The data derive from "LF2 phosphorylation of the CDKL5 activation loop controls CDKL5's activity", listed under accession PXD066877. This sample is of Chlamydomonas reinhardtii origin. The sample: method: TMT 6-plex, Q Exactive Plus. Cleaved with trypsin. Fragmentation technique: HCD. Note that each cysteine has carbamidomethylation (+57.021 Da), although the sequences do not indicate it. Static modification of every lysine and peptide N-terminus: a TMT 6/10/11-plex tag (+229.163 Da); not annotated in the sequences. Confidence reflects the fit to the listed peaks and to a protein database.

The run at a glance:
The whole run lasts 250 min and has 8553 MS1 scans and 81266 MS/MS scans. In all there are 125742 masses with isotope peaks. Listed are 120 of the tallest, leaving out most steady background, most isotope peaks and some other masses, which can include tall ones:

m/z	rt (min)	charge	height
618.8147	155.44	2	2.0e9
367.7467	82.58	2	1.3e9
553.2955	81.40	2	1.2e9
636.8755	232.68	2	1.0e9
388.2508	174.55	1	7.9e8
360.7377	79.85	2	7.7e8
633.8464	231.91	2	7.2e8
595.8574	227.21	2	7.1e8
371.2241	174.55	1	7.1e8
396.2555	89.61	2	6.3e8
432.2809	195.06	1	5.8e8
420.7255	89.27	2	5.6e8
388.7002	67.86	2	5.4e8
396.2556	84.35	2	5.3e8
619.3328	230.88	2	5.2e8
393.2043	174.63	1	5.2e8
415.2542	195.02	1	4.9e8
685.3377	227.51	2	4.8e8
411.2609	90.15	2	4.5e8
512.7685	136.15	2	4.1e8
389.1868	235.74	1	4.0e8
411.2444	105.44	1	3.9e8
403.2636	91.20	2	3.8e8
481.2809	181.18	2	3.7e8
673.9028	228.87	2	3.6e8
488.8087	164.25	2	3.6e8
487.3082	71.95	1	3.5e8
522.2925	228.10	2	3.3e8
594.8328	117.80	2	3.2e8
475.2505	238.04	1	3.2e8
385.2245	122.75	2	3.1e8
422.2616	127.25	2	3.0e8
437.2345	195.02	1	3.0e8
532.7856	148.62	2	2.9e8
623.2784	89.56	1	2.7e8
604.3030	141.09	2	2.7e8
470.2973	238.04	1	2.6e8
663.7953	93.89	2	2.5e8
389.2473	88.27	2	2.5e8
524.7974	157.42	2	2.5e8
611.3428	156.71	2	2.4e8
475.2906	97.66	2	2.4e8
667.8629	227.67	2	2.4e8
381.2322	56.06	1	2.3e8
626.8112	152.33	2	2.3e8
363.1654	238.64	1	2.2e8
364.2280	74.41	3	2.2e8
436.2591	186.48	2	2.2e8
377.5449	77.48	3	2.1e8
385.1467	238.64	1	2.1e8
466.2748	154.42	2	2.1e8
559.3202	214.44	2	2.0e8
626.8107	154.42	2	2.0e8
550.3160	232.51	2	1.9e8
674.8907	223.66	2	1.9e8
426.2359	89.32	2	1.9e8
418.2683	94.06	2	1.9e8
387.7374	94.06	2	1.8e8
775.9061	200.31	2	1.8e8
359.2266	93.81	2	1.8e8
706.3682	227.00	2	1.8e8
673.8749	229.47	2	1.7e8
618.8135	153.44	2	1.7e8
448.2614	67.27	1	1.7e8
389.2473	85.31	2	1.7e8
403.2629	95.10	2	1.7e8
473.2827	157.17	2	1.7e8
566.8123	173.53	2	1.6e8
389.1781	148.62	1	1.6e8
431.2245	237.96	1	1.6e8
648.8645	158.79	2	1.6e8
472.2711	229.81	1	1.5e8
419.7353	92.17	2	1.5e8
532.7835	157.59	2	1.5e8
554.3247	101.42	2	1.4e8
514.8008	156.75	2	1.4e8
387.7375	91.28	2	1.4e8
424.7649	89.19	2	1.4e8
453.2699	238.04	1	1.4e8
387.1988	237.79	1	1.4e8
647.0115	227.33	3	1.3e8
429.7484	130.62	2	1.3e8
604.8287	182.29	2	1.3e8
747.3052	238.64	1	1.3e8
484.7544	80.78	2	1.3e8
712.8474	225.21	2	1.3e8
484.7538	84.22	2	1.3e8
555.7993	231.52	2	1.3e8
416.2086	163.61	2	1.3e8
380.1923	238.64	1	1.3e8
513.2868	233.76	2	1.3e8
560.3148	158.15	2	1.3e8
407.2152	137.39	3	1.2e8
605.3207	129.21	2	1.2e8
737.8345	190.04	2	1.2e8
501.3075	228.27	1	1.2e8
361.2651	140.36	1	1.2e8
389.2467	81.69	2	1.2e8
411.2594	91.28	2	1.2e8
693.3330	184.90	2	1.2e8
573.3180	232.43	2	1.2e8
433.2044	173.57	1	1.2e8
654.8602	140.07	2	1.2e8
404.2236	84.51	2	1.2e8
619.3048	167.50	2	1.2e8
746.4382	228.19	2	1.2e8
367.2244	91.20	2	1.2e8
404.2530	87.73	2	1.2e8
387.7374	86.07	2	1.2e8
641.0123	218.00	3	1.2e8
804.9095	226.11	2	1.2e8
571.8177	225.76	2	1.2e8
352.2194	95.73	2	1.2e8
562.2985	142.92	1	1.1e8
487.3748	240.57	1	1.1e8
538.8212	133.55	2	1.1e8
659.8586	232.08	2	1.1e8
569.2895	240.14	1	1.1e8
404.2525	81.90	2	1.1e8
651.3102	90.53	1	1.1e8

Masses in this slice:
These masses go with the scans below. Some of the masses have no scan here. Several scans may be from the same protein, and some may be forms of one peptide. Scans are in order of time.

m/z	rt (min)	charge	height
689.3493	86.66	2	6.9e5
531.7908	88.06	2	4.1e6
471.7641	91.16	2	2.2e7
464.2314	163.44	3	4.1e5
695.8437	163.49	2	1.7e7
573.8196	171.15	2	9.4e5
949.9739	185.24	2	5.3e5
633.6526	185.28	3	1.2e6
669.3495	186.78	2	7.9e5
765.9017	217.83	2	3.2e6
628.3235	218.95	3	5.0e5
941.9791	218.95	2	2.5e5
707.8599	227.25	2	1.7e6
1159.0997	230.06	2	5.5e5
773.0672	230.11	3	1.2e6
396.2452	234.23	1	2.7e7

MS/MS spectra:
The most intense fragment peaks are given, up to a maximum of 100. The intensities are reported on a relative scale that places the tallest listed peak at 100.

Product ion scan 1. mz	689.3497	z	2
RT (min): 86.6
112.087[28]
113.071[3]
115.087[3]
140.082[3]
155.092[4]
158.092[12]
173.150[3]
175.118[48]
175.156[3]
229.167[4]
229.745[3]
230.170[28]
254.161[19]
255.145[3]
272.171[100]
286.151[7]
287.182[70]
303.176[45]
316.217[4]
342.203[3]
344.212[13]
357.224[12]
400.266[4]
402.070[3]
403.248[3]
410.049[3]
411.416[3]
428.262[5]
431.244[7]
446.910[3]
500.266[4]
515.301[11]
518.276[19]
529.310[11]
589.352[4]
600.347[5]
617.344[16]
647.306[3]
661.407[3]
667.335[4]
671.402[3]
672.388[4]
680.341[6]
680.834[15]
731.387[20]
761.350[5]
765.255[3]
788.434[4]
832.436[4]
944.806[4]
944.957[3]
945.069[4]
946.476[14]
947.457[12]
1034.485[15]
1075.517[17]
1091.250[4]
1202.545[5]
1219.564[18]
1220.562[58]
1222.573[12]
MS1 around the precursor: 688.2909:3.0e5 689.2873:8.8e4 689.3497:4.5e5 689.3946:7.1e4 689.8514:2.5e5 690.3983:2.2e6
Peaks accounted for:
- y1 +R, 175.118
- y2 +Q, 303.176
- y5 +TNE, 647.306
- y6 +N, 761.350
- y8 +SV, 947.457
- y9 +S, 1034.485
- b1 +N, 344.212
- b2 +S, 431.244
- b3 +S, 518.276
- b4 +V, 617.344
- b5 +N, 731.387
- b6 +T, 832.436
- b7 +N, 946.476
- b8 +E, 1075.517
- y1-NH3, 158.092
- y2-NH3, 286.151
- b3-H2O, 500.266
- a1, 316.217
- a2, 403.248
- a4, 589.352
- precursor-H2O++, 680.341
- precursor-NH3++, 680.834
- R-NH3 immonium, 112.087
- tag ion, 230.170
Interpretation: NSSVNTNEQR [almost certain]
From: cysteine--tRNA ligase (CHLRE_03g169850v5, A0A2K3DWZ7)

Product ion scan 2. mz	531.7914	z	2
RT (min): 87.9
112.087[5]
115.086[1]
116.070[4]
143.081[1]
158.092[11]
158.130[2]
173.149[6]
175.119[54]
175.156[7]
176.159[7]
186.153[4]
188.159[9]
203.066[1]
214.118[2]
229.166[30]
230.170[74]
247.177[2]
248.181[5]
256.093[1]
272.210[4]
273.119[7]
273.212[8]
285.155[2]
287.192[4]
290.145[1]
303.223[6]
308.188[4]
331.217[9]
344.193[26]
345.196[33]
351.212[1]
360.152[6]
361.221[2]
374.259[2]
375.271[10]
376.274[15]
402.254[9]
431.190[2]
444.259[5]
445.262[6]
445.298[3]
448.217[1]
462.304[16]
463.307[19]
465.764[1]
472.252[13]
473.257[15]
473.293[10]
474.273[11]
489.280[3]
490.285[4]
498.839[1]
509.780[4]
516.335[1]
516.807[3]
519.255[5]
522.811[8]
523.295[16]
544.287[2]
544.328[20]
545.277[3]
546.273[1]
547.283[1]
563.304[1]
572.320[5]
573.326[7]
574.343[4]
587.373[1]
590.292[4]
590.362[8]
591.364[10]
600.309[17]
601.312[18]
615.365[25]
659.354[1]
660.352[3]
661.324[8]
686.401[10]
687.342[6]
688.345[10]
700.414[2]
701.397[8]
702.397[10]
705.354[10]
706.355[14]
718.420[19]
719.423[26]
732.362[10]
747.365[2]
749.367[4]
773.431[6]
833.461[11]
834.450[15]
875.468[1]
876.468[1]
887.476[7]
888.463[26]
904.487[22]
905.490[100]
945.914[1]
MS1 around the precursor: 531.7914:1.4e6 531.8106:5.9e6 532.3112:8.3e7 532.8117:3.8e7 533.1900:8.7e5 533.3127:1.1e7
Peaks accounted for:
- y1 +R, 175.119
- y2 +D, 290.145
- y4 +AS, 448.217
- y5 +A, 519.255
- y6 +A, 590.292
- y7 +A, 661.324
- y8 +A, 732.362
- b1 +T, 331.217
- b2 +A, 402.254
- b3 +A, 473.293
- b4 +A, 544.328
- b5 +A, 615.365
- b6 +A, 686.401
- b7 +S, 773.431
- b8 +D, 888.463
- y1-NH3, 158.092
- y2-NH3, 273.119
- y3-NH3, 360.152
- y4-NH3, 431.190
- a1, 303.223
- a2, 374.259
- a3, 445.298
- a4, 516.335
- a5, 587.373
- internal AAA, 214.118
- internal AAAA, 285.155
- R-NH3 immonium, 112.087
- tag ion, 230.170
Interpretation: TAAAAASDR [almost certain]
From: Thioredoxin domain-containing protein (CHLRE_13g585350v5, A0A2K3D0P5)

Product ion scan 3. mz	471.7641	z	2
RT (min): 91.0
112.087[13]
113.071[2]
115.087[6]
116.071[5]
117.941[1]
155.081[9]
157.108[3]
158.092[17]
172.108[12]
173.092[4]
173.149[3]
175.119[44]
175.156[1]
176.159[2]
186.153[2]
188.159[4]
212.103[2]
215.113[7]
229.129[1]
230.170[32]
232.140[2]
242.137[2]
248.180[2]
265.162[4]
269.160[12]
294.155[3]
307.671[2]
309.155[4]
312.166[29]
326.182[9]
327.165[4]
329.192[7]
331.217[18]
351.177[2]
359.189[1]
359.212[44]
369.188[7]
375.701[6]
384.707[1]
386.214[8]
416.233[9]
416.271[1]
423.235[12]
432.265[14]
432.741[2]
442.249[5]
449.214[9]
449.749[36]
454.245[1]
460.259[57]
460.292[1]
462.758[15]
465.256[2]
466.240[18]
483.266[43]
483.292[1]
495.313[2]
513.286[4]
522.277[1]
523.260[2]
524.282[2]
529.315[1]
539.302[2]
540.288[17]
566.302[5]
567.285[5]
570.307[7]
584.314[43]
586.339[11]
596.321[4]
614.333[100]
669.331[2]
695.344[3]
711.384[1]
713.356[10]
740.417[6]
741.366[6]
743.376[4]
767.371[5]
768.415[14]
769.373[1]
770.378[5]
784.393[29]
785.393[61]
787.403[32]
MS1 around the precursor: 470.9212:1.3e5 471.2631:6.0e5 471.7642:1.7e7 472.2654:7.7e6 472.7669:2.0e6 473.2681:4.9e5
Peaks accounted for:
- y1 +R, 175.119
- y2 +G, 232.140
- y3 +P, 329.192
- y4 +G, 386.214
- y5 +P, 483.266
- y5++, 242.137
- y6 +T, 584.314
- b1 +E, 359.212
- b2 +T, 460.259
- b4 +PG, 614.333
- b5 +P, 711.384
- y1-H2O, 157.108
- y1-NH3, 158.092
- y2-NH3, 215.113
- y3-NH3, 312.166
- y4-NH3, 369.188
- y5-NH3, 466.240
- y6-H2O, 566.302
- y6-NH3, 567.285
- b2-H2O, 442.249
- b3-H2O, 539.302
- b4-H2O, 596.321
- a1, 331.217
- a2, 432.265
- a3, 529.315
- a4, 586.339
- precursor-H2O++, 462.758
- internal PG, 155.081
- internal GPG, 212.103
- internal PGPG, 309.155
- R-NH3 immonium, 112.087
- tag ion, 230.170
Interpretation: ETPGPGR [almost certain]
From: Uncharacterized protein (CHLRE_09g415650v5, A0A2K3DFZ1)

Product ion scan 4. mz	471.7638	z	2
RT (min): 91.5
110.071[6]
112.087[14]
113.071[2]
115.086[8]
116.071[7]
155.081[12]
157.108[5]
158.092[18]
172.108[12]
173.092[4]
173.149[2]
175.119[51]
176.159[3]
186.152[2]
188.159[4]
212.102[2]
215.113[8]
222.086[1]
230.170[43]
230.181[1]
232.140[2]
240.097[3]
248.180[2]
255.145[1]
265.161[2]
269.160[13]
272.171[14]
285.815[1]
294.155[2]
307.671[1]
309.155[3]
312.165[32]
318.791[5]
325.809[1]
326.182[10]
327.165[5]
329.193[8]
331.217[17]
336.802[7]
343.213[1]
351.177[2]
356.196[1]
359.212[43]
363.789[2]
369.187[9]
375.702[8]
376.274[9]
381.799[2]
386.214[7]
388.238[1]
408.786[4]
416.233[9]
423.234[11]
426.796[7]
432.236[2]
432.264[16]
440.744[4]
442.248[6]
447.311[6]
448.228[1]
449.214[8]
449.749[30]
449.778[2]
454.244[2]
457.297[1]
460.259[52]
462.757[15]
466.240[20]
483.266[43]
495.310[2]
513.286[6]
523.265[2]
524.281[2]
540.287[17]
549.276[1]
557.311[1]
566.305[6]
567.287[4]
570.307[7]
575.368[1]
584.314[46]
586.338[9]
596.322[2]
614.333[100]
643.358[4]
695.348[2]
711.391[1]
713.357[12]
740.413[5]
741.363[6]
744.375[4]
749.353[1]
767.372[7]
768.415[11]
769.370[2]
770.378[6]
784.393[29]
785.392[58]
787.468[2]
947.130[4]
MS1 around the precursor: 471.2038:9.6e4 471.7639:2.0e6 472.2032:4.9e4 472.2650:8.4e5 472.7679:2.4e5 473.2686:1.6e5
The same precursor as scan 3. Shared peaks include scan 3's b4, b5, y1, y2, y3, y4, y5 and y6.
Peaks accounted for:
- y1 +R, 175.119
- y2 +G, 232.140
- y3 +P, 329.193
- y4 +G, 386.214
- y5 +P, 483.266
- y6 +T, 584.314
- b1 +E, 359.212
- b2 +T, 460.259
- b3 +P, 557.311
- b4 +G, 614.333
- b5 +P, 711.391
- y1-H2O, 157.108
- y1-NH3, 158.092
- y2-NH3, 215.113
- y3-NH3, 312.165
- y4-NH3, 369.187
- y5-NH3, 466.240
- y6-H2O, 566.305
- y6-NH3, 567.287
- b2-H2O, 442.248
- b4-H2O, 596.322
- a1, 331.217
- a2, 432.264
- a4, 586.338
- precursor-H2O++, 462.757
- internal PG, 155.081
- internal GPG, 212.102
- internal PGPG, 309.155
- R-NH3 immonium, 112.087
- tag ion, 230.170
Interpretation: ETPGPGR [almost certain]
From: Uncharacterized protein (CHLRE_09g415650v5, A0A2K3DFZ1)

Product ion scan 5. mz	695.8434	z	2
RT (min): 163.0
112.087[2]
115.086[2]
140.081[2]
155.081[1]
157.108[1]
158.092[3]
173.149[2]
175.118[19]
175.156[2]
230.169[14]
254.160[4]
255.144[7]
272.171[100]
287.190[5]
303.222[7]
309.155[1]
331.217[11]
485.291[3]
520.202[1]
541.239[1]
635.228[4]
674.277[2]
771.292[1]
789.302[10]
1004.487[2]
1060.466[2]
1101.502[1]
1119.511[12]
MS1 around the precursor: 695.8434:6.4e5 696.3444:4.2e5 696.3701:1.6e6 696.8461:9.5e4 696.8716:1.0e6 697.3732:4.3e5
Peaks accounted for:
- y1 +R, 175.118
- y2 +P, 272.171
- y10, 1060.466
- b1 +T, 331.217
- b3 +PG, 485.291
- b8, 1004.487
- b9 +D, 1119.511
- y1-H2O, 157.108
- y1-NH3, 158.092
- y2-H2O, 254.160
- y2-NH3, 255.144
- b9-H2O, 1101.502
- a1, 303.222
- internal PG, 155.081
- internal PGPG, 309.155
- internal PGSYD, 520.202
- internal PGSYDD, 635.228
- R-NH3 immonium, 112.087
- tag ion, 230.169
Interpretation: TPGPGSYDDPR [almost certain]
From: Uncharacterized protein (CHLRE_09g415650v5, A0A2K3DFZ1)

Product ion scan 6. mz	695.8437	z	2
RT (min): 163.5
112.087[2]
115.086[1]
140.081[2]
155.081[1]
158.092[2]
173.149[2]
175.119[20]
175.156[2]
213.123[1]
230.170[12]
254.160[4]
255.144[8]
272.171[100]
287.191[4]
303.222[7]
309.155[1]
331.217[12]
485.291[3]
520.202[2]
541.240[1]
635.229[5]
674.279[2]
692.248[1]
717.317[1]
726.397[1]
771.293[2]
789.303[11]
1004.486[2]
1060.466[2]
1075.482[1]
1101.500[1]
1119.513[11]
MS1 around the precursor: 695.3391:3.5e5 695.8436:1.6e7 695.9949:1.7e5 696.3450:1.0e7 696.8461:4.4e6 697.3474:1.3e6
Same precursor as scan 5. Recurring here: that scan's b1, b3, b8, b9, y1, y2 and y10.
Peaks accounted for:
- y1 +R, 175.119
- y2 +P, 272.171
- y10, 1060.466
- b1 +T, 331.217
- b3 +PG, 485.291
- b6 +PGS, 726.397
- b8 +YD, 1004.486
- b9 +D, 1119.513
- y1-NH3, 158.092
- y2-H2O, 254.160
- y2-NH3, 255.144
- b9-H2O, 1101.500
- a1, 303.222
- internal PG, 155.081
- internal PGPG, 309.155
- internal PGSYD, 520.202
- internal PGSYDD, 635.229
- R-NH3 immonium, 112.087
- tag ion, 230.170
Interpretation: TPGPGSYDDPR [almost certain]
From: Uncharacterized protein (CHLRE_09g415650v5, A0A2K3DFZ1)

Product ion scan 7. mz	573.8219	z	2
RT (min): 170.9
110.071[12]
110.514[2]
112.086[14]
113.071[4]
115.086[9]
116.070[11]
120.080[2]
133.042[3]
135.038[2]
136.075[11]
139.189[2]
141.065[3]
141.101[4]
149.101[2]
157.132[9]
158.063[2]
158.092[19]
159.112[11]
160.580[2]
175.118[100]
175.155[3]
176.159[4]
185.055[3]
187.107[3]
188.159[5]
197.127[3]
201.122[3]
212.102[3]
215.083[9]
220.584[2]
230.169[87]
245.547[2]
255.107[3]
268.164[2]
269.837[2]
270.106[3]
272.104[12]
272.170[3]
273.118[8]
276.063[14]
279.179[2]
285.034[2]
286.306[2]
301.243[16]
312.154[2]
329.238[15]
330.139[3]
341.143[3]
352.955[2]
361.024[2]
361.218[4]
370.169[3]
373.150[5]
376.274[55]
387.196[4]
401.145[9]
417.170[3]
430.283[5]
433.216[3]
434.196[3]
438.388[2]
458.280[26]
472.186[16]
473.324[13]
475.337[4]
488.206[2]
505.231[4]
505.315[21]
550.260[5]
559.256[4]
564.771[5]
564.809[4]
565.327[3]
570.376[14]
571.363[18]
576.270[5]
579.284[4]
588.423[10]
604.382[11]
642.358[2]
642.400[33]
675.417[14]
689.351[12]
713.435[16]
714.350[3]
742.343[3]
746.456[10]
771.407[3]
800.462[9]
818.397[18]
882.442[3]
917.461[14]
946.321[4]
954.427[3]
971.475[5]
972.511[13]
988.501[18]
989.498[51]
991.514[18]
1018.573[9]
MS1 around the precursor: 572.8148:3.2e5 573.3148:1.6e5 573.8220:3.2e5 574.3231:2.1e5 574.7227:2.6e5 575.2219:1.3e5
Peaks accounted for:
- y1 +R, 175.118
- y4 +SGD, 434.196
- y5 +A, 505.231
- y6 +A, 576.270
- y7 +L, 689.351
- y8 +E, 818.397
- b1 +V, 329.238
- b2 +E, 458.280
- b3 +L, 571.363
- b4 +A, 642.400
- b5 +A, 713.435
- b6 +S, 800.462
- b8 +GD, 972.511
- y1-NH3, 158.092
- y2-NH3, 273.118
- y3-NH3, 330.139
- y4-NH3, 417.170
- y5-NH3, 488.206
- a1, 301.243
- a2, 430.283
- precursor-H2O++, 564.809
- R-NH3 immonium, 112.086
- tag ion, 230.169
Interpretation: VELAASGDR [almost certain]
From: cysteine--tRNA ligase (CHLRE_03g169850v5, A0A2K3DWZ7)

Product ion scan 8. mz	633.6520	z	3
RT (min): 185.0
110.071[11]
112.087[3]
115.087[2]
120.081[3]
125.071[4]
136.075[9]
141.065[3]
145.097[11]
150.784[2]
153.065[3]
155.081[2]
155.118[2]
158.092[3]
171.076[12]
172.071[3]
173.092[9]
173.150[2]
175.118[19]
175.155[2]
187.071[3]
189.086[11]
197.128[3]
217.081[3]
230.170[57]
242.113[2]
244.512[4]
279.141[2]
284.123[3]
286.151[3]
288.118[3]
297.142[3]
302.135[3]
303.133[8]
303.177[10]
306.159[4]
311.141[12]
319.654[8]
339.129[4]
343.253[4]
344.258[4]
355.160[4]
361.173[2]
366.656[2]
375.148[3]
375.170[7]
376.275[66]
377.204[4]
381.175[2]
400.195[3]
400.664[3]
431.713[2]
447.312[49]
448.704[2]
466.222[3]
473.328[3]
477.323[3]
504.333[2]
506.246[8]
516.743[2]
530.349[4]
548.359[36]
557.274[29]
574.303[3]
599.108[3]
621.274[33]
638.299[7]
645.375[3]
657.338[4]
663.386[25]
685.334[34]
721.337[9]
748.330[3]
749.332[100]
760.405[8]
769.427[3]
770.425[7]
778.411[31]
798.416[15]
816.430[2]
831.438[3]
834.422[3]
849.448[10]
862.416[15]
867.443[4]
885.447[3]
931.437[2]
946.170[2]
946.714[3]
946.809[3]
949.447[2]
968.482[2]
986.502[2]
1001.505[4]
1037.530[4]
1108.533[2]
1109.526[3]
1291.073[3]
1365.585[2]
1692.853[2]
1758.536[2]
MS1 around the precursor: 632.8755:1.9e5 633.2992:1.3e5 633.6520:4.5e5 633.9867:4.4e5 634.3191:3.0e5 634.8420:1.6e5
Peaks accounted for:
- y1 +K, 376.275
- y2 +A, 447.312
- y3 +T, 548.359
- y4 +D, 663.386
- y5 +D, 778.411
- y6 +A, 849.448
- y8 +ST, 1037.530
- b1 +M[+15.9949], 377.204
- b2 +E, 506.246
- b3 +D, 621.274
- b4 +Q, 749.332
- b5 +I, 862.416
- b6 +S, 949.447
- y3-H2O, 530.349
- y4-H2O, 645.375
- y5-H2O, 760.405
- y6-H2O, 831.438
- b3-CH4SO, 557.274
- b4-CH4SO, 685.334
- b5-CH4SO, 798.416
- b6-CH4SO, 885.447
- b6-H2O, 931.437
- b7-CH4SO, 986.502
- a4, 721.337
- a5, 834.422
- internal TA-CO, 145.097
- internal TA-H2O, 155.081
- internal ST-H2O, 171.076
- internal TA, 173.092
- internal AD, 187.071
- internal ST, 189.086
- internal DT, 217.081
- internal TAD, 288.118
- internal STAD, 375.148
- tag ion, 230.170
Interpretation: M[+15.9949]EDQISTADDTAK [almost certain]
From: Uncharacterized protein (CHLRE_09g400923v5, A0A2K3DF11)

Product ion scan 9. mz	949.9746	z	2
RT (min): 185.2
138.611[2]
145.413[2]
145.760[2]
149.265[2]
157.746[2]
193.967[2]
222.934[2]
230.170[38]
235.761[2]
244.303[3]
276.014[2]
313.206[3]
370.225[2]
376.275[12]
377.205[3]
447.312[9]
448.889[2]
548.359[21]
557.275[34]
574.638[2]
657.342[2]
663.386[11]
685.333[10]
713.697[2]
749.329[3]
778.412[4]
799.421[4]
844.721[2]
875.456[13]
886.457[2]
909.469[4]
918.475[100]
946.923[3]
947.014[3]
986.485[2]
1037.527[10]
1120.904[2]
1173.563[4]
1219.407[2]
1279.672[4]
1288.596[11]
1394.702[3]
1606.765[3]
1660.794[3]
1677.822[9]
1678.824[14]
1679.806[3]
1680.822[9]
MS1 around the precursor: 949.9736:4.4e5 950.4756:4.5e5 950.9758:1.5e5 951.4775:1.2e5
The same neutral mass as scan 8, at another charge and at about the same time. Shared peaks include scan 8's b1, b4, y1, y2, y3, y4, y5 and y8.
Peaks accounted for:
- y1 +K, 376.275
- y2 +A, 447.312
- y3 +T, 548.359
- y4 +D, 663.386
- y5 +D, 778.412
- y8 +STA, 1037.527
- b1 +M[+15.9949], 377.205
- b4 +EDQ, 749.329
- b3-CH4SO, 557.275
- b4-CH4SO, 685.333
- tag ion, 230.170
Interpretation: M[+15.9949]EDQISTADDTAK [almost certain]
From: Uncharacterized protein (CHLRE_09g400923v5, A0A2K3DF11)

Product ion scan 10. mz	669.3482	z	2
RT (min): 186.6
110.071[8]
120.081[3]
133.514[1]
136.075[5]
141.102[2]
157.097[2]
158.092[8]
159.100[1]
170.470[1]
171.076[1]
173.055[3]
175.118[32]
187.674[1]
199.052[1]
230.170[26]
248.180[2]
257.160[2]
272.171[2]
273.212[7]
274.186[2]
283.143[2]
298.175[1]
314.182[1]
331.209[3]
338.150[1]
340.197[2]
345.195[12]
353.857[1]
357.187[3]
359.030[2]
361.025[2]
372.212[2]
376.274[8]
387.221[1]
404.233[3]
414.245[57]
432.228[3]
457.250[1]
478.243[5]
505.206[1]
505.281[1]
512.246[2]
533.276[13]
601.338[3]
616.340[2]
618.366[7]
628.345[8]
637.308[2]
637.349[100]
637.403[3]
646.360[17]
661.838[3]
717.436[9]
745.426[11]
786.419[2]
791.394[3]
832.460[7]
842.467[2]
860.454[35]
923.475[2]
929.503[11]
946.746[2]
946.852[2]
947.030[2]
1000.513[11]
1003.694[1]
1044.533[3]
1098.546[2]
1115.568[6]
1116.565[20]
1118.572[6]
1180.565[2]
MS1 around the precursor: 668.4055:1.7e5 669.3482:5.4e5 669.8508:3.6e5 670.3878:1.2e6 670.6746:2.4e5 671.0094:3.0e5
Peaks accounted for:
- y1 +R, 175.118
- y2 +V, 274.186
- y3 +G, 331.209
- y4 +M[+15.9949], 478.243
- b1 +D, 345.195
- b2 +S, 432.228
- b3 +T, 533.276
- b4 +L, 646.360
- b5 +V, 745.426
- b6 +D, 860.454
- y1-NH3, 158.092
- y2-NH3, 257.160
- y3-NH3, 314.182
- y4-CH4SO, 414.245
- y8-CH4SO, 842.467
- y9-CH4SO, 929.503
- b4-H2O, 628.345
- b8-CH4SO, 1000.513
- a2, 404.233
- a3, 505.281
- a4, 618.366
- a5, 717.436
- a6, 832.460
- precursor-CH4SO++, 637.349
- tag ion, 230.170
Interpretation: DSTLVDM[+15.9949]GVR [almost certain]
From: cysteine--tRNA ligase (CHLRE_03g169850v5, A0A2K3DWZ7)

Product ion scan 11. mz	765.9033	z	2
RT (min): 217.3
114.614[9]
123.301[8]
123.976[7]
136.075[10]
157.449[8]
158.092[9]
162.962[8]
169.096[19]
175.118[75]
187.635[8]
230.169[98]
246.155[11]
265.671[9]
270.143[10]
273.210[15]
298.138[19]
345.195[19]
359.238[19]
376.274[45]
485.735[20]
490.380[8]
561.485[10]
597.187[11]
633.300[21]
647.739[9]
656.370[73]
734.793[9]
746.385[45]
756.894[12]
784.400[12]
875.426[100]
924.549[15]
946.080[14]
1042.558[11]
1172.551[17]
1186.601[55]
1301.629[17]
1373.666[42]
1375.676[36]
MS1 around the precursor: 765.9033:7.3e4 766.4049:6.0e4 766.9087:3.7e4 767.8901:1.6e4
Peaks accounted for:
- y1 +R, 175.118
- y2 +A, 246.155
- y3 +L, 359.238
- y6 +PAE, 656.370
- y12, 1186.601
- b1 +D, 345.195
- b5, 633.300
- b6 +L, 746.385
- b7 +E, 875.426
- b10 +PAE, 1172.551
- y1-NH3, 158.092
- precursor-H2O++, 756.894
- internal PA, 169.096
- internal EPA, 298.138
- tag ion, 230.169
Interpretation: DGSGSLEPAELAR [almost certain]
From: EF-hand domain-containing protein (CHLRE_05g242200v5, A0A2K3DSF6)

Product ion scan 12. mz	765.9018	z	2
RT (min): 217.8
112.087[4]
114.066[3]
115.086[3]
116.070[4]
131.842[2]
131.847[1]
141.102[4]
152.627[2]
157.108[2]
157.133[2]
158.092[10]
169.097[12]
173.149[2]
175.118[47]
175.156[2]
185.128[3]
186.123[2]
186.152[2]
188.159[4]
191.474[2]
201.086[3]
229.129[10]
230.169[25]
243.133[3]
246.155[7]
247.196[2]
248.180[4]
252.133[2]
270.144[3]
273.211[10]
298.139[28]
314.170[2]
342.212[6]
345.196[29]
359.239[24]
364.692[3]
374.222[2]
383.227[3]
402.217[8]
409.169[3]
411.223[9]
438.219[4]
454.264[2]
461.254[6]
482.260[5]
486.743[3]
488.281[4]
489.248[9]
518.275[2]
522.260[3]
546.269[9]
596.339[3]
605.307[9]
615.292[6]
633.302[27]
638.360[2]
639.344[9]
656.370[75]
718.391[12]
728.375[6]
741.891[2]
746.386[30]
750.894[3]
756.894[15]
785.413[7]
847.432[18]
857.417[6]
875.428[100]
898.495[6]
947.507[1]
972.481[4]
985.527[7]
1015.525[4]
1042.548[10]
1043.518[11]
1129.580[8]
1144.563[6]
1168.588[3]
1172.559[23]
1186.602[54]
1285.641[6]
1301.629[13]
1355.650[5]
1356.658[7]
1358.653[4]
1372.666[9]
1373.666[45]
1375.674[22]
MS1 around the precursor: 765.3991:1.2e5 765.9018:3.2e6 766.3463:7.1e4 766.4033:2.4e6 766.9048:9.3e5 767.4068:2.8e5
Same precursor as scan 11. The peaks in common include that scan's b6, b7, b10, y1, y2, y3, y6 and y12.
Peaks accounted for:
- y1 +R, 175.118
- y2 +A, 246.155
- y3 +L, 359.239
- y4 +E, 488.281
- y6 +PA, 656.370
- y7 +E, 785.413
- y8 +L, 898.495
- y9 +S, 985.527
- y10 +G, 1042.548
- y11 +S, 1129.580
- y12 +G, 1186.602
- b1 +D, 345.196
- b2 +G, 402.217
- b3 +S, 489.248
- b4 +G, 546.269
- b5 +S, 633.302
- b6 +L, 746.386
- b7 +E, 875.428
- b8 +P, 972.481
- b9 +A, 1043.518
- b10 +E, 1172.559
- b11 +L, 1285.641
- y1-H2O, 157.108
- y1-NH3, 158.092
- y2-NH3, 229.129
- y3-NH3, 342.212
- y6-H2O, 638.360
- y6-NH3, 639.344
- y12-H2O, 1168.588
- b5-H2O, 615.292
- b6-H2O, 728.375
- b7-H2O, 857.417
- a2, 374.222
- a3, 461.254
- a4, 518.275
- a5, 605.307
- a6, 718.391
- a7, 847.432
- a9, 1015.525
- a10, 1144.563
- precursor-H2O++, 756.894
- internal PA-CO, 141.102
- internal LA-CO, 157.133
- internal PA, 169.097
- internal LA, 185.128
- internal AE, 201.086
- internal LE, 243.133
- internal EPA, 298.139
- internal AEL, 314.170
- internal LEPA, 411.223
- internal PAELA, 482.260
- R-NH3 immonium, 112.087
- tag ion, 230.169
Interpretation: DGSGSLEPAELAR [almost certain]
From: EF-hand domain-containing protein (CHLRE_05g242200v5, A0A2K3DSF6)

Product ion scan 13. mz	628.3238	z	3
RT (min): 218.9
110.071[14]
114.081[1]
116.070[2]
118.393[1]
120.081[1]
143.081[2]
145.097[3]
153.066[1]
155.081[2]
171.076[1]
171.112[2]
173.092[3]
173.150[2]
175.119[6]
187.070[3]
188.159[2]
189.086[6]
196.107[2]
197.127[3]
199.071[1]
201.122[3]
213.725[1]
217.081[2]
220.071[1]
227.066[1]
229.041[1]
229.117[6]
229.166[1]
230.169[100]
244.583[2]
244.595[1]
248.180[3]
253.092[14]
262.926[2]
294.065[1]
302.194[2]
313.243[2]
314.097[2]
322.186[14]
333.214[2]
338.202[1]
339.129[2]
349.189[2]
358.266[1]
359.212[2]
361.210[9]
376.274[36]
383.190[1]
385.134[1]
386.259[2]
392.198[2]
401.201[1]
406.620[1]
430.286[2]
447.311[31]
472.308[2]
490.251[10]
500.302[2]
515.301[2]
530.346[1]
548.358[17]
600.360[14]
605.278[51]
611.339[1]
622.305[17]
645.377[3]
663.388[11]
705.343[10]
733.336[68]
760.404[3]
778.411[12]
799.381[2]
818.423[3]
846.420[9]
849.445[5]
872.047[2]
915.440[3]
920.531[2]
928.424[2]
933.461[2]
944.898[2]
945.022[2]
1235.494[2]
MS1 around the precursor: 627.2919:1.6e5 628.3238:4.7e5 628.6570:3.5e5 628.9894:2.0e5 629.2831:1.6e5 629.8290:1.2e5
Compared with scan 8, the neutral mass is about 15.98 Da lighter. Shared peaks include that scan's y1, y2, y3, y4, y5 and y6. Moved by the same mass: that scan's b1 to 361.210, b2 to 490.251, b3 to 605.278, b4 to 733.336, b5 to 846.420.
Peaks accounted for:
- y1 +K, 376.274
- y2 +A, 447.311
- y3 +T, 548.358
- y4 +D, 663.388
- y5 +D, 778.411
- y6 +A, 849.445
- b1 +M, 361.210
- b2 +E, 490.251
- b3 +D, 605.278
- b4 +Q, 733.336
- b5 +I, 846.420
- y1-H2O, 358.266
- y2-NH3, 430.286
- y3-H2O, 530.346
- y4-H2O, 645.377
- y5-H2O, 760.404
- b6-H2O, 915.440
- a1, 333.214
- a4, 705.343
- a5, 818.423
- internal TA-CO, 145.097
- internal TA-H2O, 155.081
- internal ST-H2O, 171.076
- internal TA, 173.092
- internal AD, 187.070
- internal ST, 189.086
- internal DT-H2O, 199.071
- internal IS, 201.122
- internal DT, 217.081
- tag ion, 230.169
Interpretation: MEDQISTADDTAK [highly likely]
From: Uncharacterized protein (CHLRE_09g400923v5, A0A2K3DF11)

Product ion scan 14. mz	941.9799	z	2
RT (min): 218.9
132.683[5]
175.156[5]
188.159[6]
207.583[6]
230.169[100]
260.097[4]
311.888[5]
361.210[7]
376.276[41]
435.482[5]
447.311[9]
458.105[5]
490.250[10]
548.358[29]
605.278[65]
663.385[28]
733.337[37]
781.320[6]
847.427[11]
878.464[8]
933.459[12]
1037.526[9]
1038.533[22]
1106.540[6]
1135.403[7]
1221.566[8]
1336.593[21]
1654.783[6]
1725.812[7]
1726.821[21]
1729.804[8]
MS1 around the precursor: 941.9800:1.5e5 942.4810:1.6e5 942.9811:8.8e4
The same neutral mass as scan 13, in a different charge state and at about the same time. Recurring here: scan 13's b1, b2, b3, b4, y1, y2, y3 and y4.
Peaks accounted for:
- y1 +K, 376.276
- y2 +A, 447.311
- y3 +T, 548.358
- y4 +D, 663.385
- y8, 1037.526
- b1 +M, 361.210
- b2 +E, 490.250
- b3 +D, 605.278
- b4 +Q, 733.337
- b6 +IS, 933.459
- tag ion, 230.169
Interpretation: MEDQISTADDTAK [almost certain]
From: Uncharacterized protein (CHLRE_09g400923v5, A0A2K3DF11)

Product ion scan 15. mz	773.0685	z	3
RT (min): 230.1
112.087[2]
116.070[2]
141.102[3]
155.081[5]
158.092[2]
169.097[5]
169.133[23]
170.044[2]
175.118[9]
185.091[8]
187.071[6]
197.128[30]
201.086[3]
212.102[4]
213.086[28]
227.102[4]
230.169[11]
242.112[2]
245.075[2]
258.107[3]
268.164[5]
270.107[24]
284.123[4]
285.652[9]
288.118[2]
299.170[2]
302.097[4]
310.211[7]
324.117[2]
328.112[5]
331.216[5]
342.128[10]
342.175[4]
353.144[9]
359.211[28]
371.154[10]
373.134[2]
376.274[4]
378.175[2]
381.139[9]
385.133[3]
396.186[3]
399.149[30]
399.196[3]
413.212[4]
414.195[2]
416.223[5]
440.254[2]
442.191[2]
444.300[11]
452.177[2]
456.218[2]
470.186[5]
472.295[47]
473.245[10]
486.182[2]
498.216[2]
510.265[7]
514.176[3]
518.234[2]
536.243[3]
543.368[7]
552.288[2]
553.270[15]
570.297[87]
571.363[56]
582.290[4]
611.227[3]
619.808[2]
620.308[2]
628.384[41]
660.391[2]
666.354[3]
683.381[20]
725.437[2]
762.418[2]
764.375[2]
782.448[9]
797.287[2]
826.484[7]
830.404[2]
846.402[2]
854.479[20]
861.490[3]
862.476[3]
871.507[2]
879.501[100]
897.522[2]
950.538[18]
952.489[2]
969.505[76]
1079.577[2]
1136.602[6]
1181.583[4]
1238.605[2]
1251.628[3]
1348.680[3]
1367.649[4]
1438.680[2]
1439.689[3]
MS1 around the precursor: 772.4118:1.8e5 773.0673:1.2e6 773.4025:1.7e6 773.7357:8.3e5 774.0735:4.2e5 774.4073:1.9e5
Peaks accounted for:
- y1 +R, 175.118
- y4 +GPS, 416.223
- y5 +G, 473.245
- y6 +P, 570.297
- y6++, 285.652
- y7 +L, 683.381
- y8 +V, 782.448
- y9 +P, 879.501
- y9++, 440.254
- y10 +A, 950.538
- y11 +E, 1079.577
- y12 +G, 1136.602
- y13 +D, 1251.628
- y14 +P, 1348.680
- b1 +E, 359.211
- b2 +I, 472.295
- b3 +V, 571.363
- b4 +G, 628.384
- b5 +P, 725.437
- b6 +E, 854.479
- b7 +D, 969.505
- b9 +PD, 1181.583
- b10 +G, 1238.605
- b11 +E, 1367.649
- b12 +A, 1438.680
- y1-NH3, 158.092
- y3-NH3, 342.175
- y4-NH3, 399.196
- y5-NH3, 456.218
- y6-H2O, 552.288
- y6-NH3, 553.270
- y7-NH3, 666.354
- y9-H2O, 861.490
- y9-NH3, 862.476
- a1, 331.216
- a2, 444.300
- a3, 543.368
- a6, 826.484
- internal AP-CO, 141.102
- internal GP, 155.081
- internal AP, 169.097
- internal PV-CO, 169.133
- internal PS, 185.091
- internal GE, 187.071
- internal PV, 197.128
- internal EA, 201.086
- internal PGG, 212.102
- internal DP, 213.086
- internal PE, 227.102
- internal GPS, 242.112
- internal ED, 245.075
- internal GEA, 258.107
- internal APV, 268.164
- internal PDG, 270.107
- internal GPE, 284.123
- internal DGE, 302.097
- internal PVL, 310.211
- internal PED-H2O, 324.117
- internal DPD, 328.112
- internal PED, 342.128
- internal DGEA, 373.134
- internal DPDG, 385.133
- internal PGGPS, 396.186
- internal GPED, 399.149
- internal PDGEA, 470.186
- internal PEDPDG, 611.227
- R-NH3 immonium, 112.087
- tag ion, 230.169
- b12 13C, 1439.689
Interpretation: EIVGPEDPDGEAPVLPGGPSR [almost certain]
From: Uncharacterized protein (CHLRE_09g400923v5, A0A2K3DF11)

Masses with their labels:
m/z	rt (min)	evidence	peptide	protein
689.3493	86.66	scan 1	NSSVNTNEQR	cysteine--tRNA ligase (A0A2K3DWZ7)
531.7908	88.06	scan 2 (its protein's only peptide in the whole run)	TAAAAASDR	Thioredoxin domain-containing protein (A0A2K3D0P5) (rests on one peptide)
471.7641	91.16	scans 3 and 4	ETPGPGR	Uncharacterized protein (A0A2K3DFZ1)
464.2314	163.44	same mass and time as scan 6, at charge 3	TPGPGSYDDPR	Uncharacterized protein (A0A2K3DFZ1)
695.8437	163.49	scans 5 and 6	TPGPGSYDDPR	Uncharacterized protein (A0A2K3DFZ1)
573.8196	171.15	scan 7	VELAASGDR	cysteine--tRNA ligase (A0A2K3DWZ7)
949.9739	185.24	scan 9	M[+15.9949]EDQISTADDTAK	Uncharacterized protein (A0A2K3DF11)
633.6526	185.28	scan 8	M[+15.9949]EDQISTADDTAK	Uncharacterized protein (A0A2K3DF11)
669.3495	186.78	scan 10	DSTLVDM[+15.9949]GVR	cysteine--tRNA ligase (A0A2K3DWZ7)
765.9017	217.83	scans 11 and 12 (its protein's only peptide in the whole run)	DGSGSLEPAELAR	EF-hand domain-containing protein (A0A2K3DSF6) (rests on one peptide)
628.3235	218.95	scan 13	MEDQISTADDTAK	Uncharacterized protein (A0A2K3DF11)
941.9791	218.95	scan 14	MEDQISTADDTAK	Uncharacterized protein (A0A2K3DF11)
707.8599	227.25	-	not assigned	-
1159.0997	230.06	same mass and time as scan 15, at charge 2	EIVGPEDPDGEAPVLPGGPSR	Uncharacterized protein (A0A2K3DF11)
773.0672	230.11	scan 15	EIVGPEDPDGEAPVLPGGPSR	Uncharacterized protein (A0A2K3DF11)
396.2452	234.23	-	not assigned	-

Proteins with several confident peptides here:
- Scans 1, 7 and 10: 3 peptides of cysteine--tRNA ligase (CHLRE_03g169850v5, A0A2K3DWZ7). These scans cover residues 495-504, 651-659 and 711-720 of its 861 residues.
- Scans 3, 4, 5 and 6: 2 peptides of Uncharacterized protein (CHLRE_09g415650v5, A0A2K3DFZ1). These scans cover residues 328-338 and 548-554 of its 613 residues.
- Scans 8, 9, 13, 14 and 15: 2 peptides of Uncharacterized protein (CHLRE_09g400923v5, A0A2K3DF11). These scans cover residues 873-893 and 906-918 of its 1039 residues.